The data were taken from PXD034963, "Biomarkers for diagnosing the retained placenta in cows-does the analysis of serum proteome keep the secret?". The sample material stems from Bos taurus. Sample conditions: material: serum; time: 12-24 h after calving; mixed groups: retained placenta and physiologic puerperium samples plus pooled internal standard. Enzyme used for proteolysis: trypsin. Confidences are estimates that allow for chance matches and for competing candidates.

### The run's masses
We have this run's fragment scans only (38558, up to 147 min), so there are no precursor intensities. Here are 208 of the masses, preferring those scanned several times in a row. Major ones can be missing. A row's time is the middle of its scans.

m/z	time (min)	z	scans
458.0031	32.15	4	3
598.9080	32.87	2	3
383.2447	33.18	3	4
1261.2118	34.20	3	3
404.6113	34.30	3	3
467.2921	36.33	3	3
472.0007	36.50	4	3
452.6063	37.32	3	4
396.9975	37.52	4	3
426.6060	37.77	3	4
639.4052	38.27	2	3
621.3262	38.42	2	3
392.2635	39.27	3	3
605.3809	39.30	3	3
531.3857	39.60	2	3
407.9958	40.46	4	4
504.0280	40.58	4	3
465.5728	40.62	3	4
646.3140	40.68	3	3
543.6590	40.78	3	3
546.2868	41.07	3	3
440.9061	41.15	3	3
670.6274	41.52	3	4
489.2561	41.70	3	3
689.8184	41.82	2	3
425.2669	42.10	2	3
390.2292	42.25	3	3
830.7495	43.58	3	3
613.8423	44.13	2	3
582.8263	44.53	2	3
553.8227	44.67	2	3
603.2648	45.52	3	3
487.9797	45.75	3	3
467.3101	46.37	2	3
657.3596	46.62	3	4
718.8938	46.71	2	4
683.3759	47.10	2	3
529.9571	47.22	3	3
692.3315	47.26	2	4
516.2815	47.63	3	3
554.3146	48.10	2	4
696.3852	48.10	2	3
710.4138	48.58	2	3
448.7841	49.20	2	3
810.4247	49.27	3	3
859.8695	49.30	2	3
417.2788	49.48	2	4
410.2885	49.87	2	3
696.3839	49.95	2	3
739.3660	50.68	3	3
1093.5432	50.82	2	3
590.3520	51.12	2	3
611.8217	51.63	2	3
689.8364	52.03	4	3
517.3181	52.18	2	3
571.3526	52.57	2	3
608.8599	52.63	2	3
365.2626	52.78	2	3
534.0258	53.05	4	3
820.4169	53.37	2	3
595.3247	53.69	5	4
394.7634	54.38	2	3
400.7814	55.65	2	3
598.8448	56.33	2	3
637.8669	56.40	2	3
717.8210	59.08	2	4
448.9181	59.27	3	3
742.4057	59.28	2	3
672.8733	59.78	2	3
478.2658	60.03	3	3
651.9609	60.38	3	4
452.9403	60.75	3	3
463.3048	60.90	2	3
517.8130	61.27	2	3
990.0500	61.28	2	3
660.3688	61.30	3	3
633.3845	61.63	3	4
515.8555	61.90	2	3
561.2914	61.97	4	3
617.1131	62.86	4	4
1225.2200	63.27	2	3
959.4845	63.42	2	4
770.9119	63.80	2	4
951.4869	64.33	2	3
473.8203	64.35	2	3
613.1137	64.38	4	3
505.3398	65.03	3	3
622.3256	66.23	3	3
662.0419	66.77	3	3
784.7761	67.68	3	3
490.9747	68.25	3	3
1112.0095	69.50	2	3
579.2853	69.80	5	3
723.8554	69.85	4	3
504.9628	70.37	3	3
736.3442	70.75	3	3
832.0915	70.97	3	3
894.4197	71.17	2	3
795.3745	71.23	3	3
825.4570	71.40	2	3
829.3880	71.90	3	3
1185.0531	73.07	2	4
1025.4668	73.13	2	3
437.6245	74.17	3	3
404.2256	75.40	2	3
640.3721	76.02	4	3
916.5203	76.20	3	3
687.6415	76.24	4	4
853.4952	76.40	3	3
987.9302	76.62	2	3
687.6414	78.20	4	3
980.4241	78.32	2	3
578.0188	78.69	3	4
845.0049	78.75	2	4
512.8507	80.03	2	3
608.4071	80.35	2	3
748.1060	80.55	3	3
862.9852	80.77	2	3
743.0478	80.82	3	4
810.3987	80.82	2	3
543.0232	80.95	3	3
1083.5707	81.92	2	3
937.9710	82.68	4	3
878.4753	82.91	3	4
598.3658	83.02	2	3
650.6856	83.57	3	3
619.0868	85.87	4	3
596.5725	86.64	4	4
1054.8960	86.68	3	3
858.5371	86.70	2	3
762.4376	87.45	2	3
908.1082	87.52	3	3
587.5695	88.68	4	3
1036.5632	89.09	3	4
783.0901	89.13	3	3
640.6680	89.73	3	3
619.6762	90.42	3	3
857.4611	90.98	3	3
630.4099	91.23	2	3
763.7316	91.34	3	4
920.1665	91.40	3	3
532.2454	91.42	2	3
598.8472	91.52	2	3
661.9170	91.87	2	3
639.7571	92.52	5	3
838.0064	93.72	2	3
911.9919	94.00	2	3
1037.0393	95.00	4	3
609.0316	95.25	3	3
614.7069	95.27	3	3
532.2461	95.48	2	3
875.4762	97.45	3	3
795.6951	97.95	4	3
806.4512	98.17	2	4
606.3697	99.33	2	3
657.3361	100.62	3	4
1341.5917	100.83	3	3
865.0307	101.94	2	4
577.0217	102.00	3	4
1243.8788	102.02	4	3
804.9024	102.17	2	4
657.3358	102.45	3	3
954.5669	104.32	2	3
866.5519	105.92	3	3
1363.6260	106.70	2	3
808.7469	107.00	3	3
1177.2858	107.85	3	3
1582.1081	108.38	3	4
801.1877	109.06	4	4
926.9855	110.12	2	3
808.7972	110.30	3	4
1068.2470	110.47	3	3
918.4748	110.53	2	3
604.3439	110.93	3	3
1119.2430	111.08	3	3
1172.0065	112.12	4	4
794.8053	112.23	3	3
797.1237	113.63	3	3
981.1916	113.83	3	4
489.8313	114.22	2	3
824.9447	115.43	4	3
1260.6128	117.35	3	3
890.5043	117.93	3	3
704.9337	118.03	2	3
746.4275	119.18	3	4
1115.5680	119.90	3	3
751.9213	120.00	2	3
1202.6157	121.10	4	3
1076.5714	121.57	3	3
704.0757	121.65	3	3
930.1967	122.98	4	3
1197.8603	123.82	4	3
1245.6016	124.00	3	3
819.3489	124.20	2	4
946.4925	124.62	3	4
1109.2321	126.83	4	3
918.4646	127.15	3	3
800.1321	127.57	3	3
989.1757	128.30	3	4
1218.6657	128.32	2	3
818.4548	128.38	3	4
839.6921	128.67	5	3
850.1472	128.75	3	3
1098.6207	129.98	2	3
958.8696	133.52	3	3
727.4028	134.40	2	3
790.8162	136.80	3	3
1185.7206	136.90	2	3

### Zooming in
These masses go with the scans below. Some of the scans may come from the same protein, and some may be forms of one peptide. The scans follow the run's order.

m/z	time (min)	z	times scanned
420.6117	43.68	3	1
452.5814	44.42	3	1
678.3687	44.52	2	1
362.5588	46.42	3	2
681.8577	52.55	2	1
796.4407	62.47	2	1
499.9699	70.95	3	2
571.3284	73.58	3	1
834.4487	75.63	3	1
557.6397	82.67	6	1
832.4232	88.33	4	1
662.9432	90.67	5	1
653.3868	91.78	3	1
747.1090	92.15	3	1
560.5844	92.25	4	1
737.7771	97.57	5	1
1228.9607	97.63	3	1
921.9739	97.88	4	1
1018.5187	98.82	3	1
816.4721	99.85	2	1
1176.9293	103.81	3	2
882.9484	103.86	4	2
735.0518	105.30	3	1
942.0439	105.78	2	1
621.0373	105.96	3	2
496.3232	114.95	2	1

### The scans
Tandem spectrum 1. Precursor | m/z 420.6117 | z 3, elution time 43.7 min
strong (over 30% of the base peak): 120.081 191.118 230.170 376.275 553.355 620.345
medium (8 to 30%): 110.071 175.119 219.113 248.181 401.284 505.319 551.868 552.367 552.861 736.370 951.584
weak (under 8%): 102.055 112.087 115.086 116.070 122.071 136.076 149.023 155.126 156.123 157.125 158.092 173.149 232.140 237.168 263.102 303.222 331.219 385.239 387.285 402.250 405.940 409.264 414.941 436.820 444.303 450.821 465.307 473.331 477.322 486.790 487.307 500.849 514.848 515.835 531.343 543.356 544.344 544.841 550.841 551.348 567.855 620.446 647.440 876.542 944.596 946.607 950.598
Match: [TMT6plex]-TLK[TMT6plex]VQGR (prob. 90%)
From: Inter-alpha-trypsin inhibitor heavy chain H4 (ITIH4, Q3T052)
Fragment matches:
112.087: Imm-R-17
158.092: y1-17
175.119: y1
230.170: tag ion
232.140: y2
303.222: a1
331.219: b1
401.284: b3^2
414.941: prec-17^3
444.303: b2
450.821: b4^2
465.307: y6^2
514.848: b5^2
543.356: b6^2

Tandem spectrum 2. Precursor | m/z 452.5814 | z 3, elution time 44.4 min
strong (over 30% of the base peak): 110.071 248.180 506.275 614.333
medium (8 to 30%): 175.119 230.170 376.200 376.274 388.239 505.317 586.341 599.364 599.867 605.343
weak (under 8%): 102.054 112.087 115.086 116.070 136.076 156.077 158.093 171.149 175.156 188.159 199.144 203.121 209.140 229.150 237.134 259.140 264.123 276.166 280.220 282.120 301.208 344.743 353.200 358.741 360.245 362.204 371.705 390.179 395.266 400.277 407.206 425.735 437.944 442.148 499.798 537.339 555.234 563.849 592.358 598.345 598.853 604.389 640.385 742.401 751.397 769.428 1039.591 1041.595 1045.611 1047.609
Match: [TMT6plex]-ASPEHVVMTR (prob. 99%)
From: Inter-alpha-trypsin inhibitor heavy chain H4 (ITIH4, Q3T052)
Fragment matches:
102.054: Imm-E
110.071: Imm-H
112.087: Imm-R-17
158.093: y1-17
171.149: internal VV-28
175.119: y1
199.144: internal VV
209.140: internal HV-28
230.170: tag ion
237.134: internal HV
259.140: y2-17
276.166: y2
301.208: b1
360.245: a2
371.705: y6^2
376.200: b5^2
388.239: b2
390.179: y3-17
407.206: y3
425.735: b6^2
506.275: y4
586.341: a4
605.343: y5
614.333: b4
742.401: y6
751.397: b5

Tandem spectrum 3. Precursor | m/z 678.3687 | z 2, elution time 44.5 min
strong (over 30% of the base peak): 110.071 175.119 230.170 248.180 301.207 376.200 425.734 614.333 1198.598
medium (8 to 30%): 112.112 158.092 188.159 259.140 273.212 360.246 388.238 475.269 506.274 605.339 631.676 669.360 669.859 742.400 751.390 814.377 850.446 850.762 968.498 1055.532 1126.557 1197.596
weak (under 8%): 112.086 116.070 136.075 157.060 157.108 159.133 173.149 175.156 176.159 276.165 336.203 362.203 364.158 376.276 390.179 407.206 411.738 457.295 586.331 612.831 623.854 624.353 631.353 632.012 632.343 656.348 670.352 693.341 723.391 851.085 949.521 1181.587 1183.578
The same neutral mass as scan 2, in a different charge state and at about the same time. Recurring here: that scan's b5^2, b6^2, y1, y2, y3, y4, y5 and y6.
Match: [TMT6plex]-ASPEHVVMTR (prob. 99%)
From: Inter-alpha-trypsin inhibitor heavy chain H4 (ITIH4, Q3T052)
Fragment matches:
110.071: Imm-H
112.086: Imm-R-17
157.108: y1-18
158.092: y1-17
175.119: y1
230.170: tag ion
259.140: y2-17
273.212: a1
276.165: y2
301.207: b1
336.203: internal HVV
360.246: a2
364.158: internal PEH
376.200: b5^2
388.238: b2
390.179: y3-17
407.206: y3
425.734: b6^2
457.295: a3
475.269: b7^2
506.274: y4
605.339: y5
614.333: b4
669.360: prec-18^2
669.859: prec-17^2
693.341: internal PEHVVM
742.400: y6
751.390: b5
949.521: b7
968.498: y8
1055.532: y9

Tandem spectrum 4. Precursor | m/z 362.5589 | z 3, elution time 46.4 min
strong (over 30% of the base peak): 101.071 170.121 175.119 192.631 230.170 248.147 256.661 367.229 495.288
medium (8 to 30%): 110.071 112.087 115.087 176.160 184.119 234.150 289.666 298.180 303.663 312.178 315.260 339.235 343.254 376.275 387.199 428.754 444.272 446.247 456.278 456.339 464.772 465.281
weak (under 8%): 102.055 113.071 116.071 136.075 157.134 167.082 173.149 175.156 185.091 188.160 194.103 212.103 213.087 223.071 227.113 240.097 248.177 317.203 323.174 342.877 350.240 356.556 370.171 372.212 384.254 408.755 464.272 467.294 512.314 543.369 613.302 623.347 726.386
Match: [TMT6plex]-LLSRPDR (prob. 90%)
From: Inter-alpha-trypsin inhibitor heavy chain H4 (ITIH4, Q3T052)
Fragment matches:
112.087: Imm-R-17
175.119: y1
194.103: y3^2
230.170: tag ion
315.260: a1
343.254: b1
350.240: b4^2
356.556: prec-18^3
370.171: y3-17
372.212: y6^2
387.199: y3
456.278: b6^2
456.339: b2
543.369: b3
613.302: y5-17
726.386: y6-17

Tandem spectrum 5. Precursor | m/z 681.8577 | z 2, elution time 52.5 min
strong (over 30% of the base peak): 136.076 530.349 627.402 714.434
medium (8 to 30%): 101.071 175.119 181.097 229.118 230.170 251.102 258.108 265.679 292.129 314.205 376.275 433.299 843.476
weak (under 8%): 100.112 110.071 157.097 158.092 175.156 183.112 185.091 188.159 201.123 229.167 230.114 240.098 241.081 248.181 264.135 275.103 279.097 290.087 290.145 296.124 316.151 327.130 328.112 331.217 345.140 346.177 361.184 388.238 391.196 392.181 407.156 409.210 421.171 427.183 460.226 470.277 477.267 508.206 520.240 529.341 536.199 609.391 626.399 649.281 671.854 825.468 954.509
Match: LDYQESPPGK[TMT6plex] (prob. 99%)
From: Inter-alpha-trypsin inhibitor heavy chain H4 (ITIH4, Q3T052)
Fragment matches:
101.071: Imm-Q
136.076: Imm-Y
157.097: internal SP-28
185.091: internal SP
201.123: a2
229.118: b2
230.114: internal QE-28
230.170: tag ion
240.098: internal QE-18
251.102: internal DY-28
258.108: internal QE
264.135: internal YQ-28
279.097: internal DY
292.129: internal YQ
327.130: internal QES-18
345.140: internal QES
376.275: y1
392.181: b3
407.156: internal DYQ
421.171: internal YQE
433.299: y2
477.267: y7-18^2
508.206: internal YQES
520.240: b4
530.349: y3
536.199: internal DYQE
609.391: y4-18
627.402: y4
649.281: b5
714.434: y5
825.468: y6-18
843.476: y6
954.509: y7-17

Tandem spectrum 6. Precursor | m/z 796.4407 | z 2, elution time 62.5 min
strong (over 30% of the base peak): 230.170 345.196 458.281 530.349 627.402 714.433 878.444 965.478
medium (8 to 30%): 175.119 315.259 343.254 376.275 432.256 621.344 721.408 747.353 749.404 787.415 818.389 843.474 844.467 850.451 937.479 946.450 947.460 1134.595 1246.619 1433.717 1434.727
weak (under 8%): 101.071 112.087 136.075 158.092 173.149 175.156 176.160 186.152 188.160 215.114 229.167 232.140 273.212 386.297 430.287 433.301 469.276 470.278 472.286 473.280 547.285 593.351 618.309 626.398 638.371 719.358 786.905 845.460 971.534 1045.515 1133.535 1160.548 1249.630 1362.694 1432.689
Compared with scan 5, the neutral mass is about 229.17 Da heavier. The peaks in common include that scan's y1, y2, y3, y4, y5 and y6. Moved by the same mass: that scan's b2 to 458.281, b3 to 621.344, b4 to 749.404, b5 to 878.444.
Match: [TMT6plex]-LDYQESPPGK[TMT6plex] (prob. 99%)
From: Inter-alpha-trypsin inhibitor heavy chain H4 (ITIH4, Q3T052)
Fragment matches:
101.071: Imm-Q
136.075: Imm-Y
230.170: tag ion
315.259: a1
343.254: b1
376.275: y1
430.287: a2
433.301: y2
458.281: b2
530.349: y3
593.351: a3
621.344: b3
627.402: y4
714.433: y5
721.408: a4
749.404: b4
843.474: y6
850.451: a5
878.444: b5
937.479: a6
947.460: b6-18
965.478: b6
971.534: y7
1134.595: y8
1249.630: y9
Likely interfering peptide: [TMT6plex]-DIC[Carbamidomethyl]EAQVNSLGR, charge 2, m/z 795.91; its peaks: y1 175.119, y2 232.140, y4 432.256, b3 618.309, b4 747.353, b5 818.389, y8 844.467, b6 946.450, b7 1045.515, y10 1133.535, y11 1246.619

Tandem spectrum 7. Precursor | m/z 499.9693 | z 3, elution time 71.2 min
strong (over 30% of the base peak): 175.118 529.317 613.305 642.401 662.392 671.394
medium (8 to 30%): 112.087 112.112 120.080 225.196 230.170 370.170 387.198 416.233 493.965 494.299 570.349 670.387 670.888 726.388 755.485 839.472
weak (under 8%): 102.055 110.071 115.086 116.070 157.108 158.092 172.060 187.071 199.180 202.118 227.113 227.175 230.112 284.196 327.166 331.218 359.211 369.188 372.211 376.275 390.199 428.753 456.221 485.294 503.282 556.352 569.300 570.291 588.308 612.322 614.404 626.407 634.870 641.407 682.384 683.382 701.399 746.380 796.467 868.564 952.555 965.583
Against scan 4, the neutral mass is about 412.23 Da heavier. Recurring here: scan 4's y1, y3 and y6^2. Moved by the same mass, divided by the ion's charge: scan 4's b1 to 755.485 (b5 here), b2 to 868.564 (b6 here), b4^2 to 556.352 (b8^2 here), b6^2 to 662.392 (b10^2 here).
Match: [TMT6plex]-EGLLLLSRPDR (prob. 99%)
From: Inter-alpha-trypsin inhibitor heavy chain H4 (ITIH4, Q3T052)
Fragment matches:
102.055: Imm-E
112.087: Imm-R-17
157.108: y1-18
158.092: y1-17
175.118: y1
199.180: internal LL-28
227.175: internal LL
230.170: tag ion
284.196: internal GLL
331.218: a1
359.211: b1
369.188: y3-18
370.170: y3-17
372.211: y6^2
387.198: y3
416.233: b2
428.753: y7^2
456.221: internal SRPD
485.294: y8^2
493.965: prec-18^3
494.299: prec-18^3+i
529.317: b3
556.352: b8^2
570.349: y10^2
612.322: y5-18
613.305: y5-17
614.404: a4
642.401: b4
662.392: b10^2
726.388: y6-17
755.485: b5
839.472: y7-17
868.564: b6
952.555: y8-17

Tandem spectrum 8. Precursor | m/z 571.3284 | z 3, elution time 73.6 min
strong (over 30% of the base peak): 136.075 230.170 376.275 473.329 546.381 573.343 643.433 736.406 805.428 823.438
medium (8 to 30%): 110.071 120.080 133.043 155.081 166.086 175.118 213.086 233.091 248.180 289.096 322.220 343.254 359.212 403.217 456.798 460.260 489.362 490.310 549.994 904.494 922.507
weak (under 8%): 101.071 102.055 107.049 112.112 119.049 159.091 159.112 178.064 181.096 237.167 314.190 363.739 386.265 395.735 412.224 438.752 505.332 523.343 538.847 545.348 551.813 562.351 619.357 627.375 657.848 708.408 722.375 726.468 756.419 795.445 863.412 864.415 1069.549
Match: [TMT6plex]-ETLYSVM[Oxidation]PGLK[TMT6plex] (prob. 99%)
From: Inter-alpha-trypsin inhibitor heavy chain H4 (ITIH4, Q3T052)
Fragment matches:
102.055: Imm-E
136.075: Imm-Y
155.081: internal PG
230.170: tag ion
322.220: y4^2
359.212: b1
363.739: y5-64^2
376.275: y1
395.735: y5^2
460.260: b2
489.362: y2
545.348: a3
546.381: y3
549.994: prec-64^3
573.343: b3
643.433: y4
708.408: a4
726.468: y5-64
736.406: b4
795.445: a5
805.428: b5-18
823.438: b5
904.494: b6-18
922.507: b6
1069.549: b7

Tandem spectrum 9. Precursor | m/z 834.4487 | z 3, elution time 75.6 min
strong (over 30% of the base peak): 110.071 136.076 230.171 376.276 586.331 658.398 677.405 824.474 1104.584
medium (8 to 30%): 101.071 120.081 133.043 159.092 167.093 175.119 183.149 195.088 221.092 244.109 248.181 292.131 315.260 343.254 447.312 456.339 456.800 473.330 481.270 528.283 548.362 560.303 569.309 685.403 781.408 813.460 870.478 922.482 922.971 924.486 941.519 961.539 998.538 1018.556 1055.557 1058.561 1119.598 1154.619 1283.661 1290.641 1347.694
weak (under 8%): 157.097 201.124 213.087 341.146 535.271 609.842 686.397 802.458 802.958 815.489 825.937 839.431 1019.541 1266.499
Match: [TMT6plex]-LLSDPDQGVEVTGHFETAK[TMT6plex] (prob. 99%)
From: Inter-alpha-trypsin inhibitor heavy chain H4 (ITIH4, Q3T052)
Fragment matches:
101.071: Imm-Q
110.071: Imm-H
120.081: Imm-F
157.097: internal GV
167.093: internal GH-28
195.088: internal GH
201.124: internal LS
213.087: internal DP
230.171: tag ion
315.260: a1
341.146: internal PDQ
343.254: b1
376.276: y1
447.312: y2
456.339: b2
481.270: y6^2
548.362: y3
560.303: y8^2
609.842: y9^2
658.398: b4
677.405: y4
824.474: y5
839.431: b14^2
870.478: b6
922.482: y15^2
961.539: y6
998.538: b7
1018.556: y7
1055.557: b8
1119.598: y8
1154.619: b9
1283.661: b10

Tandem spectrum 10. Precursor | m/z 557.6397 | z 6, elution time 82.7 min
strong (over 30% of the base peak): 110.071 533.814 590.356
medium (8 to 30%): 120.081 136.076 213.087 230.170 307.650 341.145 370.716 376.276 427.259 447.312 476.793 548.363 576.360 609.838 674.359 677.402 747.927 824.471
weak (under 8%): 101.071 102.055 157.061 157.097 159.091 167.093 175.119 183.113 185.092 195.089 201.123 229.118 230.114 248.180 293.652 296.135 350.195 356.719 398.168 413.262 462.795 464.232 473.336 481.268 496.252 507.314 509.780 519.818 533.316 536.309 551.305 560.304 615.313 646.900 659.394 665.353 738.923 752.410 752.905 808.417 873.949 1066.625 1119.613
Match: [TMT6plex]-RPQELVNLLSDPDQGVEVTGHFETAK[TMT6plex] selected as M+3 (prob. 99%)
From: Inter-alpha-trypsin inhibitor heavy chain H4 (ITIH4, Q3T052)
Fragment matches:
101.071: Imm-Q
102.055: Imm-E
110.071: Imm-H
120.081: Imm-F
157.097: internal GV
167.093: internal GH-28
183.113: internal LS-18
185.092: internal DP-28
195.089: internal GH
201.123: internal LS
213.087: internal DP
229.118: internal VE
230.170: tag ion
296.135: internal TGH
341.145: internal PDQ
370.716: b4^2
376.276: y1
398.168: internal PDQG
427.259: b5^2
447.312: y2
476.793: b6^2
481.268: y6^2
509.780: y7^2
533.814: b7^2
548.363: y3
560.304: y8^2
590.356: b8^2
609.838: y9^2
615.313: y15^3
646.900: b9^2
659.394: y4-18
665.353: y10-18^2
674.359: y10^2
677.402: y4
738.923: b11-18^2
747.927: b11^2
752.410: y12^2
824.471: y5
873.949: y14^2
1066.625: b7

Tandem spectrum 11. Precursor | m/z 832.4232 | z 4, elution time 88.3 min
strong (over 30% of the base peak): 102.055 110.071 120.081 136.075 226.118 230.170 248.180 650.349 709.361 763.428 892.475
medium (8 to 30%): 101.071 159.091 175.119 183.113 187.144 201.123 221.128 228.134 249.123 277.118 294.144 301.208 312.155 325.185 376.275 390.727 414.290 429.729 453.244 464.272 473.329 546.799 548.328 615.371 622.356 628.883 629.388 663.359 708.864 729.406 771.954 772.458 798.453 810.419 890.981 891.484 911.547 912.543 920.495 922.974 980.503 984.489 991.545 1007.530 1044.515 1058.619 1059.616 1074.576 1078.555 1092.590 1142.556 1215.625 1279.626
Match: [TMT6plex]-FSWIEVTFENPQVQIHASPEHVVM[Oxidation]TR (prob. 98%)
From: Inter-alpha-trypsin inhibitor heavy chain H4 (ITIH4, Q3T052)
Fragment matches:
101.071: Imm-Q
102.055: Imm-E
110.071: Imm-H
120.081: Imm-F
159.091: Imm-W
175.119: y1
230.170: tag ion
325.185: internal PQV
453.244: internal PQVQ
464.272: b2
622.356: a3
650.349: b3
763.428: b4
810.419: y14^2
890.981: y16-64^2
891.484: y16-64^2+i
892.475: b5
920.495: y8-64
922.974: y16^2
984.489: y8
991.545: b6
1007.530: y9-64
1044.515: y18^2
1074.576: b7-18
1078.555: y10-64
1092.590: b7
1142.556: y10
1215.625: y11-64
1279.626: y11

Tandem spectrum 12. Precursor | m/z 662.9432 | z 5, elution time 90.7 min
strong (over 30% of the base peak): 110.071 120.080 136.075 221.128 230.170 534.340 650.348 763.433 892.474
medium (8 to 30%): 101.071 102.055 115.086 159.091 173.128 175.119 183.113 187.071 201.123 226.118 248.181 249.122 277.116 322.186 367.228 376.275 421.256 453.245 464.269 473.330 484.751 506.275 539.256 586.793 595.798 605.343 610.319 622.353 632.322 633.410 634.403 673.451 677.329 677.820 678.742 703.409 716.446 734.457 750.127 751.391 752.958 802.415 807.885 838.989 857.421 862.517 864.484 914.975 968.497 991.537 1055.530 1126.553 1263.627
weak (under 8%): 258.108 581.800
Compared with scan 11, this peptide measures about 15.98 Da lighter. Recurring here: scan 11's b2, b3, b4, b5, b6 and y1. Moved by the same mass, divided by the ion's charge: scan 11's y8 to 968.497, y11 to 1263.627, y14^2 to 802.415, y16^2 to 914.975.
Match: [TMT6plex]-FSWIEVTFENPQVQIHASPEHVVMTR (prob. 99%)
From: Inter-alpha-trypsin inhibitor heavy chain H4 (ITIH4, Q3T052)
Fragment matches:
101.071: Imm-Q
102.055: Imm-E
110.071: Imm-H
120.080: Imm-F
159.091: Imm-W
173.128: internal VT-28
175.119: y1
183.113: internal VT-18
201.123: internal VT
221.128: internal TF-28
226.118: internal PQ
230.170: tag ion
249.122: internal TF
277.116: internal FE
322.186: internal IHA
453.245: internal PQVQ
464.269: b2
484.751: y8^2
506.275: y4
605.343: y5
610.319: y16^3
622.353: a3
650.348: b3
763.433: b4
802.415: y14^2
864.484: a5
892.474: b5
914.975: y16^2
968.497: y8
991.537: b6
1055.530: y9
1263.627: y11

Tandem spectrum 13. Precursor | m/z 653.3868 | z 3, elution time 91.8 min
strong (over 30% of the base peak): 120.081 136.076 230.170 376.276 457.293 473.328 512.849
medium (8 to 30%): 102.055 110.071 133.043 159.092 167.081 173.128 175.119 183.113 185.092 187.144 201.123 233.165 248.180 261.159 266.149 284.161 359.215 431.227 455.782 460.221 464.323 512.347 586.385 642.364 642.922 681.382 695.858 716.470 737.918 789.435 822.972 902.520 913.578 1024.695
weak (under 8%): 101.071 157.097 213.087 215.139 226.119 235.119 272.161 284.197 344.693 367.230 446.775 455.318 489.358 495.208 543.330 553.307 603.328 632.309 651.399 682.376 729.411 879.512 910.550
Match: VTIGLLFWDGPGK[TMT6plex]GLR (prob. 70%) / none of these (prob. 30%)
From: Inter-alpha-trypsin inhibitor heavy chain H4 (ITIH4, Q3T052), if the peptide is right
Fragment matches:
120.081: Imm-F
159.092: Imm-W
173.128: a2
175.119: y1
183.113: b2-18
201.123: b2
230.170: tag ion
272.161: internal TIG
284.197: internal IGL
457.293: y7^2
681.382: y10^2
729.411: y11-17^2
737.918: y11^2
822.972: y13^2
879.512: y14^2
913.578: y7

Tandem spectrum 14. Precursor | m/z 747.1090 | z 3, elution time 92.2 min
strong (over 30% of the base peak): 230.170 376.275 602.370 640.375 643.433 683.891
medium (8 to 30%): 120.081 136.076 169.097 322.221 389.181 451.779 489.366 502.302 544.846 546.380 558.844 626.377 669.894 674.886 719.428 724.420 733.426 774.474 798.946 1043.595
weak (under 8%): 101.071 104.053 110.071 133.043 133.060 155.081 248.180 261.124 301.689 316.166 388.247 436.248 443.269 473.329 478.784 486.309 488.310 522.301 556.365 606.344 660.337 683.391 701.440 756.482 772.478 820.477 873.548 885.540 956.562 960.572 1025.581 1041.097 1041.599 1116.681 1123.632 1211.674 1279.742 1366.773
Against scan 8, this peptide measures about 527.34 Da heavier. Recurring here: scan 8's y1, y3, y4 and y4^2.
Match: [TMT6plex]-WK[TMT6plex]ETLYSVMPGLK[TMT6plex] (prob. 99%)
From: Inter-alpha-trypsin inhibitor heavy chain H4 (ITIH4, Q3T052)
Fragment matches:
104.053: Imm-M
136.076: Imm-Y
155.081: internal PG
230.170: tag ion
322.221: y4^2
376.275: y1
443.269: b3-17^2
451.779: b3^2
502.302: b4^2
546.380: y3
558.844: b5^2
640.375: b6^2
643.433: y4
674.886: b7-18^2
683.891: b7^2
701.440: internal K[TMT6plex]ETL
724.420: b8-18^2
733.426: b8^2
756.482: b2-17
774.474: y5
798.946: b9^2
873.548: y6
960.572: y7
1116.681: b5
1123.632: y8
1279.742: b6
1366.773: b7

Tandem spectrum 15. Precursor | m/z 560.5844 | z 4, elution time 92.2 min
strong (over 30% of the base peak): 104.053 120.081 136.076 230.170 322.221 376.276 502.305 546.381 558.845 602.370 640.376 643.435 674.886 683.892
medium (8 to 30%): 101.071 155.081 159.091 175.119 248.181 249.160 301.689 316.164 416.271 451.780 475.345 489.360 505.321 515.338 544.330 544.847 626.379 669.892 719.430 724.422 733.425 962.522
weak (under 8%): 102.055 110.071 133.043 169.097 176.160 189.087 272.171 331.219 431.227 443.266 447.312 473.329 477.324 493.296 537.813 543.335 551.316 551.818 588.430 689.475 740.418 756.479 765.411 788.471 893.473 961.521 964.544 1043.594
Same neutral mass as scan 14, at another charge and at about the same time. The peaks in common include that scan's b5^2, b6^2, b7^2, b8^2, y1, y3, y4 and y4^2.
Match: [TMT6plex]-WK[TMT6plex]ETLYSVMPGLK[TMT6plex] (prob. 99%)
From: Inter-alpha-trypsin inhibitor heavy chain H4 (ITIH4, Q3T052)
Fragment matches:
102.055: Imm-E
104.053: Imm-M
136.076: Imm-Y
155.081: internal PG
159.091: Imm-W
230.170: tag ion
322.221: y4^2
376.276: y1
443.266: b3-17^2
451.780: b3^2
489.360: y2
493.296: b4-18^2
502.305: b4^2
546.381: y3
558.845: b5^2
640.376: b6^2
643.435: y4
674.886: b7-18^2
683.892: b7^2
724.422: b8-18^2
733.425: b8^2
756.479: b2-17

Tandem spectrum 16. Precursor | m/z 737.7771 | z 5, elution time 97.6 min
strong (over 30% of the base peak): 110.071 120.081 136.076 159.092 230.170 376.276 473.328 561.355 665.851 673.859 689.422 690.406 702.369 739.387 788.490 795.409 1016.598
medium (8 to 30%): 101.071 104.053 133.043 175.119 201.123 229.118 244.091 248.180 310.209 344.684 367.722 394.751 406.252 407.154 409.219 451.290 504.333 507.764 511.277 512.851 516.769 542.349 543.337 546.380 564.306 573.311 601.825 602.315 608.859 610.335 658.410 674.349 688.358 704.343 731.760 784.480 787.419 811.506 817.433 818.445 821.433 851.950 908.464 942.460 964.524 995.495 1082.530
Match: [TMT6plex]-FSSHVSGTLGQFYQDVLWGPLDTADDSK[TMT6plex]R (prob. 99%)
From: Inter-alpha-trypsin inhibitor heavy chain H4 (ITIH4, Q3T052)
Fragment matches:
101.071: Imm-Q
110.071: Imm-H
120.081: Imm-F
136.076: Imm-Y
159.092: Imm-W
175.119: y1
201.123: internal LD-28
229.118: internal LD
230.170: tag ion
244.091: internal QD
310.209: y3^2
344.684: b4^2
367.722: y4^2
407.154: internal YQD
507.764: b8-18^2
511.277: y7^2
516.769: b8^2
564.306: b9-18^2
573.311: b9^2
601.825: b10^2
665.851: b11^2
673.859: y10^2
688.358: b4
702.369: y11^2
739.387: b12^2
795.409: y12^2
851.950: y13^2
942.460: b15^2

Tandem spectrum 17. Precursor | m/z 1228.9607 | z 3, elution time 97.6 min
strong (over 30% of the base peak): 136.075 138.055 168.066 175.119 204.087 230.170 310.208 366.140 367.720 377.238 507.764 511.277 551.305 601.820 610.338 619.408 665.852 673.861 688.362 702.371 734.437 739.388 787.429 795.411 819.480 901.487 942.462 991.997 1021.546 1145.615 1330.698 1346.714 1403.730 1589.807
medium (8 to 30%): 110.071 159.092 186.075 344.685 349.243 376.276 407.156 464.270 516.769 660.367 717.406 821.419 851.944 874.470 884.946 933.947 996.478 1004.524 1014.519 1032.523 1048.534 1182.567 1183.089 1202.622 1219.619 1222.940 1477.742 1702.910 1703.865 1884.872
Same neutral mass as scan 16, in a different charge state and at about the same time. Shared peaks include that scan's y1, y3^2, y4^2, y7^2, y10^2, y11^2, y12^2 and y13^2.
Match: [TMT6plex]-FSSHVSGTLGQFYQDVLWGPLDTADDSK[TMT6plex]R (prob. 99%)
From: Inter-alpha-trypsin inhibitor heavy chain H4 (ITIH4, Q3T052)
Fragment matches:
110.071: Imm-H
136.075: Imm-Y
159.092: Imm-W
175.119: y1
230.170: tag ion
310.208: y3^2
344.685: b4^2
349.243: a1
367.720: y4^2
377.238: b1
407.156: internal YQD
464.270: b2
507.764: b8-18^2
511.277: y7^2
516.769: b8^2
551.305: b3
601.820: b10^2
619.408: y3
660.367: a4
665.852: b11^2
673.861: y10^2
688.362: b4
702.371: y11^2
717.406: y4-17
734.437: y4
739.388: b12^2
787.429: b5
795.411: y12^2
851.944: y13^2
874.470: b6
884.946: b14^2
901.487: y14^2
933.947: b15-17^2
942.462: b15^2
991.997: b16^2
1004.524: y7-17
1014.519: b8-18
1021.546: y7
1032.523: b8
1048.534: b17^2
1145.615: b9
1202.622: b10
1330.698: b11
1346.714: y10
1403.730: y11
1589.807: y12
1702.910: y13

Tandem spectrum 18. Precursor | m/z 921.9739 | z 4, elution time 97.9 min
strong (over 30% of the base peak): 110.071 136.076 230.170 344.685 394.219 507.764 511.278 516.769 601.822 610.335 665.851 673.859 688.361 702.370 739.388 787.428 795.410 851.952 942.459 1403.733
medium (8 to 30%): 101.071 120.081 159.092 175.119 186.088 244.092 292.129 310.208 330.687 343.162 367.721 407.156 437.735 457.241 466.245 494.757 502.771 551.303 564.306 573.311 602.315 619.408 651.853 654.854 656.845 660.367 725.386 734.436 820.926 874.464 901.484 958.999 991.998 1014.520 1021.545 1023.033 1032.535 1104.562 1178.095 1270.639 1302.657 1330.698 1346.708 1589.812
The same neutral mass as scan 17, at another charge and at about the same time. Recurring here: scan 17's y10, y10^2, y11, y11^2, y12, y12^2, y13^2 and y14^2.
Match: [TMT6plex]-FSSHVSGTLGQFYQDVLWGPLDTADDSK[TMT6plex]R (prob. 99%)
From: Inter-alpha-trypsin inhibitor heavy chain H4 (ITIH4, Q3T052)
Fragment matches:
101.071: Imm-Q
110.071: Imm-H
120.081: Imm-F
136.076: Imm-Y
159.092: Imm-W
175.119: y1
186.088: internal GQ
230.170: tag ion
244.092: internal QD
292.129: internal YQ
310.208: y3^2
343.162: internal QDV
344.685: b4^2
367.721: y4^2
394.219: b5^2
407.156: internal YQD
437.735: b6^2
457.241: b7-18^2
466.245: b7^2
507.764: b8-18^2
511.278: y7^2
516.769: b8^2
551.303: b3
564.306: b9-18^2
573.311: b9^2
601.822: b10^2
619.408: y3
656.845: b11-18^2
660.367: a4
665.851: b11^2
673.859: y10^2
688.361: b4
702.370: y11^2
734.436: y4
739.388: b12^2
787.428: b5
795.410: y12^2
851.952: y13^2
874.464: b6
901.484: y14^2
942.459: b15^2
958.999: y15^2
991.998: b16^2
1014.520: b8-18
1021.545: y7
1023.033: y16^2
1032.535: b8
1104.562: y17^2
1178.095: y18^2
1270.639: y20^2
1330.698: b11
1346.708: y10
1403.733: y11
1589.812: y12

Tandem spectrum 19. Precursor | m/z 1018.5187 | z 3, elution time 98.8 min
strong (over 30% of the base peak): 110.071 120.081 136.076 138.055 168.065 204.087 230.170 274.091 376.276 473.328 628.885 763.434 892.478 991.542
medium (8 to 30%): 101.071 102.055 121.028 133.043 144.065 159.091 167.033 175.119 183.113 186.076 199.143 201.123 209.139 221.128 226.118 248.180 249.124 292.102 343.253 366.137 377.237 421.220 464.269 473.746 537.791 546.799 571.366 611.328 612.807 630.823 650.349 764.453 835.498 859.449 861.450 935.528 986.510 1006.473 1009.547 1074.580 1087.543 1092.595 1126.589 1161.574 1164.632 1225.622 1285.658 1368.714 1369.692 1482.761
Relative to scan 12, the neutral mass is about 257.15 Da lighter. The peaks in common include scan 12's b2, b3, b4, b5 and b6. Moved by the same mass: scan 12's y4 to 249.124 (y2 here), y11 to 1006.473 (y9 here).
Match: [TMT6plex]-FSWIEVTFENPQVQIHASPEHVVM (prob. 90%)
From: Inter-alpha-trypsin inhibitor heavy chain H4 (ITIH4, Q3T052)
Fragment matches:
101.071: Imm-Q
102.055: Imm-E
110.071: Imm-H
120.081: Imm-F
159.091: Imm-W
230.170: tag ion
249.124: y2
377.237: b1
464.269: b2
650.349: b3
763.434: b4
892.478: b5
991.542: b6
1006.473: y9
1074.580: b7-18
1092.595: b7
1368.714: b9
1482.761: b10

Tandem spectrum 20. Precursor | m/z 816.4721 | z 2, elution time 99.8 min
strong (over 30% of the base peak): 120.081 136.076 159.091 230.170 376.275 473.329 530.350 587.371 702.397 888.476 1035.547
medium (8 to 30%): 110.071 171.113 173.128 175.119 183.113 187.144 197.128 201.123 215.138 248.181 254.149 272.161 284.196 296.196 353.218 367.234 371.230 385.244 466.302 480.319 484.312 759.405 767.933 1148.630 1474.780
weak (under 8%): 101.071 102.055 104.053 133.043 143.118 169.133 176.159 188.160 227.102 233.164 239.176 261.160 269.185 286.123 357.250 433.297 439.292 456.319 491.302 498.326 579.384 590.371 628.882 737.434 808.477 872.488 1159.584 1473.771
Match: VTIGLLFWDGPGK[TMT6plex] (prob. 99%)
From: Inter-alpha-trypsin inhibitor heavy chain H4 (ITIH4, Q3T052)
Fragment matches:
120.081: Imm-F
143.118: internal IG-28
159.091: Imm-W
171.113: internal IG
173.128: a2
183.113: b2-18
187.144: internal TI-28
197.128: internal TI-18
201.123: b2
215.138: internal TI
230.170: tag ion
233.164: internal LF-28
254.149: internal TIG-18
261.160: internal LF
272.161: internal TIG
284.196: internal IGL
296.196: b3-18
353.218: b4-18
371.230: b4
376.275: y1
385.244: internal TIGL
433.297: y2
456.319: a5
466.302: b5-18
484.312: b5
530.350: y3
579.384: b6-18
587.371: y4
702.397: y5
888.476: y6
1035.547: y7
1148.630: y8

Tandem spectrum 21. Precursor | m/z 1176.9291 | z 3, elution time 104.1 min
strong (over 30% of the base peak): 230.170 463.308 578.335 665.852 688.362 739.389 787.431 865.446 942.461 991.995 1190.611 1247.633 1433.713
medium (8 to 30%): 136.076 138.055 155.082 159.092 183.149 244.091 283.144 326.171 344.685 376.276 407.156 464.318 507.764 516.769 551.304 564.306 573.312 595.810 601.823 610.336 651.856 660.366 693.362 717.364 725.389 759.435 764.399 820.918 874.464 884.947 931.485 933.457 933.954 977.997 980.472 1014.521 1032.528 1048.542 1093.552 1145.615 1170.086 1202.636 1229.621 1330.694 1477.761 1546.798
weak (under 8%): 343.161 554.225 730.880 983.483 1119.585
Relative to scan 16, the neutral mass is about 156.08 Da lighter. The peaks in common include scan 16's b4, b4^2, b8^2, b9^2, b10^2, b11^2, b12^2 and b15^2. Shifted by that mass, divided by the ion's charge: scan 16's y10^2 to 595.810 (y9^2 here), y12^2 to 717.364 (y11^2 here).
Match: [TMT6plex]-FSSHVSGTLGQFYQDVLWGPLDTADDSK[TMT6plex] (prob. 99%)
From: Inter-alpha-trypsin inhibitor heavy chain H4 (ITIH4, Q3T052)
Fragment matches:
136.076: Imm-Y
155.082: internal GP
159.092: Imm-W
230.170: tag ion
244.091: internal QD
326.171: internal PLD
343.161: internal QDV
344.685: b4^2
376.276: y1
407.156: internal YQD
463.308: y2
507.764: b8-18^2
516.769: b8^2
551.304: b3
554.225: internal FYQD
564.306: b9-18^2
573.312: b9^2
578.335: y3
595.810: y9^2
601.823: b10^2
660.366: a4
665.852: b11^2
688.362: b4
693.362: y4
717.364: y11^2
730.880: b12-17^2
739.389: b12^2
759.435: a5
764.399: y5
787.431: b5
820.918: b13^2
865.446: y6
874.464: b6
884.947: b14^2
931.485: b7
933.457: b15-18^2
933.954: b15-17^2
942.461: b15^2
980.472: y7
983.483: b16-17^2
991.995: b16^2
1014.521: b8-18
1032.528: b8
1048.542: b17^2
1093.552: y8
1145.615: b9
1170.086: b19^2
1190.611: y9
1202.636: b10
1229.621: y10-18
1247.633: y10
1330.694: b11
1433.713: y11
1477.761: b12
1546.798: y12

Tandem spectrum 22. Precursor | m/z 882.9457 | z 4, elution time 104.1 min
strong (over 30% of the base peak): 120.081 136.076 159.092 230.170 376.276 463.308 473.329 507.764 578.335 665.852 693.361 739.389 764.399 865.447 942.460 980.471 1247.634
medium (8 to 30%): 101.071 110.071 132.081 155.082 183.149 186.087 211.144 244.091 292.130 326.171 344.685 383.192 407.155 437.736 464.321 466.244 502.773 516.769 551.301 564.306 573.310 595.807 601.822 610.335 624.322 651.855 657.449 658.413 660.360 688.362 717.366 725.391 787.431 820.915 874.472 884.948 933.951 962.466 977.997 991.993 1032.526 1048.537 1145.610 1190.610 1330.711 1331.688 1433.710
The same neutral mass as scan 21, in a different charge state and at about the same time. Shared peaks include scan 21's y5, y6, y7, y9, y9^2, y10, y11 and y11^2.
Match: [TMT6plex]-FSSHVSGTLGQFYQDVLWGPLDTADDSK[TMT6plex] (prob. 99%)
From: Inter-alpha-trypsin inhibitor heavy chain H4 (ITIH4, Q3T052)
Fragment matches:
101.071: Imm-Q
110.071: Imm-H
120.081: Imm-F
136.076: Imm-Y
155.082: internal GP
159.092: Imm-W
183.149: internal PL-28
186.087: internal GQ
211.144: internal PL
230.170: tag ion
244.091: internal QD
292.130: internal YQ
326.171: internal PLD
344.685: b4^2
376.276: y1
383.192: internal GPLD
407.155: internal YQD
437.736: b6^2
463.308: y2
466.244: b7^2
507.764: b8-18^2
516.769: b8^2
551.301: b3
564.306: b9-18^2
573.310: b9^2
578.335: y3
595.807: y9^2
601.822: b10^2
624.322: y10^2
665.852: b11^2
688.362: b4
693.361: y4
717.366: y11^2
739.389: b12^2
764.399: y5
787.431: b5
820.915: b13^2
865.447: y6
874.472: b6
884.948: b14^2
933.951: b15-17^2
942.460: b15^2
962.466: y7-18
980.471: y7
991.993: b16^2
1032.526: b8
1048.537: b17^2
1145.610: b9
1190.610: y9
1247.634: y10
1330.711: b11
1433.710: y11

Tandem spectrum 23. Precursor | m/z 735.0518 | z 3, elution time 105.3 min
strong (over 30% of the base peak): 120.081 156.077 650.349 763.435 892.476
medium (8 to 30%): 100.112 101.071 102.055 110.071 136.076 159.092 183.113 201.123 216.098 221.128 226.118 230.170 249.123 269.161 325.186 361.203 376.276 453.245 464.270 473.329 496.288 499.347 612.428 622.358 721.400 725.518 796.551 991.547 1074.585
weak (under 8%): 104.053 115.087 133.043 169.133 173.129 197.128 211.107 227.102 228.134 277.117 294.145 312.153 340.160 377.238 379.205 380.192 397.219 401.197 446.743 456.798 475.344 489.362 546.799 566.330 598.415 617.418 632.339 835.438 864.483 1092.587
Against scan 19, this peptide measures about 850.40 Da lighter. The peaks in common include that scan's b1, b2, b3, b4, b5, b6 and b7. Moved by the same mass: scan 19's y9 to 156.077 (y1 here).
Match: [TMT6plex]-FSWIEVTFENPQVQIH (prob. 99%)
From: Inter-alpha-trypsin inhibitor heavy chain H4 (ITIH4, Q3T052)
Fragment matches:
101.071: Imm-Q
102.055: Imm-E
110.071: Imm-H
120.081: Imm-F
156.077: y1
159.092: Imm-W
173.129: internal VT-28
183.113: internal VT-18
201.123: internal VT
221.128: internal TF-28
226.118: internal PQ
228.134: internal QV
230.170: tag ion
249.123: internal TF
269.161: y2
277.117: internal FE
325.186: internal PQV
340.160: internal NPQ
361.203: y6^2
377.238: b1
380.192: y3-17
397.219: y3
453.245: internal PQVQ
464.270: b2
496.288: y4
566.330: internal PQVQI
622.358: a3
632.339: b3-18
650.349: b3
721.400: y6
763.435: b4
835.438: y7
864.483: a5
892.476: b5
991.547: b6
1074.585: b7-18
1092.587: b7

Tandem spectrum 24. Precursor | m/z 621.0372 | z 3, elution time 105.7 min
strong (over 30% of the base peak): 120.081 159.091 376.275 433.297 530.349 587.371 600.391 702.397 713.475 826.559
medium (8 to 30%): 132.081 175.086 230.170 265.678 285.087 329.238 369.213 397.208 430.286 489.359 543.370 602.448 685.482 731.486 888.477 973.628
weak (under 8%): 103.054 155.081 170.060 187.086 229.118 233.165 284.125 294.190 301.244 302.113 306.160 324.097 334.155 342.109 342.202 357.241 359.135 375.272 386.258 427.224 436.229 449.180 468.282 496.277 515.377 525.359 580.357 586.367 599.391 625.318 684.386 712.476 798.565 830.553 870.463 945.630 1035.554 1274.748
Against scan 20, the neutral mass is about 229.16 Da heavier. The peaks in common include scan 20's y1, y2, y3, y4, y5, y6 and y7. Shifted by that mass: scan 20's b2 to 430.286, b4 to 600.391, b5 to 713.475.
Match: [TMT6plex]-VTIGLLFWDGPGK[TMT6plex] (prob. 99%)
From: Inter-alpha-trypsin inhibitor heavy chain H4 (ITIH4, Q3T052)
Fragment matches:
120.081: Imm-F
155.081: internal GP
159.091: Imm-W
230.170: tag ion
265.678: y3^2
294.190: y4^2
301.244: a1
302.113: internal WD
306.160: internal FW-28
329.238: b1
334.155: internal FW
359.135: internal WDG
376.275: y1
430.286: b2
433.297: y2
436.229: y6-17^2
449.180: internal FWD
515.377: a3
525.359: b3-18
530.349: y3
543.370: b3
587.371: y4
600.391: b4
684.386: y5-18
685.482: a5
702.397: y5
713.475: b5
798.565: a6
826.559: b6
870.463: y6-18
888.477: y6
945.630: a7
973.628: b7
1035.554: y7

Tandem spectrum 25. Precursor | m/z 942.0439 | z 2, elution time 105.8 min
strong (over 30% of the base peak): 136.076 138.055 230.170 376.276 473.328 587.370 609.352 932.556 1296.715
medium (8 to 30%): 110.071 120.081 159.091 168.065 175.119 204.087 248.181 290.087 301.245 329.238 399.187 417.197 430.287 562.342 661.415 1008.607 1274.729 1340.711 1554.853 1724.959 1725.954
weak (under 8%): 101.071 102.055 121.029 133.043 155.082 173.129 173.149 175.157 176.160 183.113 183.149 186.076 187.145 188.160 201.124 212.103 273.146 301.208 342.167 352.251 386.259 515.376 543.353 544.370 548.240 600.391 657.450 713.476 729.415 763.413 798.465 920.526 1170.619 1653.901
Compared with scan 24, the neutral mass is about 21.98 Da heavier. The peaks in common include scan 24's b1, b2, b4, b5, y1 and y4.
Match: [TMT6plex]-VTIGLLFWDGPGK[TMT6plex] with a sodium ion in place of a proton (+21.982 Da); the site is not settled (prob. 85%) / none of these (prob. 15%)
From: Inter-alpha-trypsin inhibitor heavy chain H4 (ITIH4, Q3T052)
Fragment matches:
120.081: Imm-F
159.091: Imm-W
212.103: internal GPG
230.170: tag ion
301.245: a1
329.238: b1
376.276: y1
430.287: b2
515.376: a3
587.370: y4
600.391: b4
713.476: b5
1170.619: y8
1296.715: b9
1340.711: y10
1554.853: y12

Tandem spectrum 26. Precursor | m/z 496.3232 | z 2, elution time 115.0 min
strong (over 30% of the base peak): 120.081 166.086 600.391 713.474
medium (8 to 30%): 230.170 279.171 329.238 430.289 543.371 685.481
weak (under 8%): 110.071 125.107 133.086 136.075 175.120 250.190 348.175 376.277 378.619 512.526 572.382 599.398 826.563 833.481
Compared with scan 24, this peptide measures about 869.46 Da lighter. Recurring here: scan 24's b1, b2, b3, b4, b5 and b6.
Match: [TMT6plex]-VTIGLLF (prob. 99%)
From: Inter-alpha-trypsin inhibitor heavy chain H4 (ITIH4, Q3T052)
Fragment matches:
120.081: Imm-F
166.086: y1
230.170: tag ion
279.171: y2
329.238: b1
430.289: b2
543.371: b3
600.391: b4
685.481: a5
713.474: b5
826.563: b6

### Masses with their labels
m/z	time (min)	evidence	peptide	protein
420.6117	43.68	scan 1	[TMT6plex]-TLK[TMT6plex]VQGR	ITIH4
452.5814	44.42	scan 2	[TMT6plex]-ASPEHVVMTR	ITIH4
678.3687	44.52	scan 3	[TMT6plex]-ASPEHVVMTR	ITIH4
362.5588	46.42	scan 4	[TMT6plex]-LLSRPDR	ITIH4
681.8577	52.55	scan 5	LDYQESPPGK[TMT6plex]	ITIH4
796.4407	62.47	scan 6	[TMT6plex]-LDYQESPPGK[TMT6plex]	ITIH4
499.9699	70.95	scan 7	[TMT6plex]-EGLLLLSRPDR	ITIH4
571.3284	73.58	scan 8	[TMT6plex]-ETLYSVM[Oxidation]PGLK[TMT6plex]	ITIH4
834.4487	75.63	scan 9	[TMT6plex]-LLSDPDQGVEVTGHFETAK[TMT6plex]	ITIH4
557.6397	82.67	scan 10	[TMT6plex]-RPQELVNLLSDPDQGVEVTGHFETAK[TMT6plex] selected as M+3	ITIH4
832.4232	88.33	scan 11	[TMT6plex]-FSWIEVTFENPQVQIHASPEHVVM[Oxidation]TR	ITIH4
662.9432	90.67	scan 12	[TMT6plex]-FSWIEVTFENPQVQIHASPEHVVMTR	ITIH4
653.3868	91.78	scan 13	VTIGLLFWDGPGK[TMT6plex]GLR (uncertain)	ITIH4, if the peptide is right
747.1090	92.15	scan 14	[TMT6plex]-WK[TMT6plex]ETLYSVMPGLK[TMT6plex]	ITIH4
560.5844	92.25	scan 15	[TMT6plex]-WK[TMT6plex]ETLYSVMPGLK[TMT6plex]	ITIH4
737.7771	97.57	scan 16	[TMT6plex]-FSSHVSGTLGQFYQDVLWGPLDTADDSK[TMT6plex]R	ITIH4
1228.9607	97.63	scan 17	[TMT6plex]-FSSHVSGTLGQFYQDVLWGPLDTADDSK[TMT6plex]R	ITIH4
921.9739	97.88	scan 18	[TMT6plex]-FSSHVSGTLGQFYQDVLWGPLDTADDSK[TMT6plex]R	ITIH4
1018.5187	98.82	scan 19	[TMT6plex]-FSWIEVTFENPQVQIHASPEHVVM	ITIH4
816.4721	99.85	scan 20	VTIGLLFWDGPGK[TMT6plex]	ITIH4
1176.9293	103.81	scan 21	[TMT6plex]-FSSHVSGTLGQFYQDVLWGPLDTADDSK[TMT6plex]	ITIH4
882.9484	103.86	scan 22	[TMT6plex]-FSSHVSGTLGQFYQDVLWGPLDTADDSK[TMT6plex]	ITIH4
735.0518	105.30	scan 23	[TMT6plex]-FSWIEVTFENPQVQIH	ITIH4
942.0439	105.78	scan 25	[TMT6plex]-VTIGLLFWDGPGK[TMT6plex] and a sodium ion in place of a proton (+21.982 Da), position not fixed by the fragments	ITIH4
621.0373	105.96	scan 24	[TMT6plex]-VTIGLLFWDGPGK[TMT6plex]	ITIH4
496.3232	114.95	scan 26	[TMT6plex]-VTIGLLF	ITIH4

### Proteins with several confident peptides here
- Scans 1, 2, 3, 4, 5, 6, 7, 8, 9, 10, 11, 12, 14, 15, 16, 17, 18, 19, 20, 21, 22, 23, 24, 25 and 26: 16 peptides of Inter-alpha-trypsin inhibitor heavy chain H4 (ITIH4, Q3T052). These scans cover residues 738-763, 766-791, 800-812, 818-841, 853-888 and 898-907 of its 916 residues. Scan 13 may belong here too.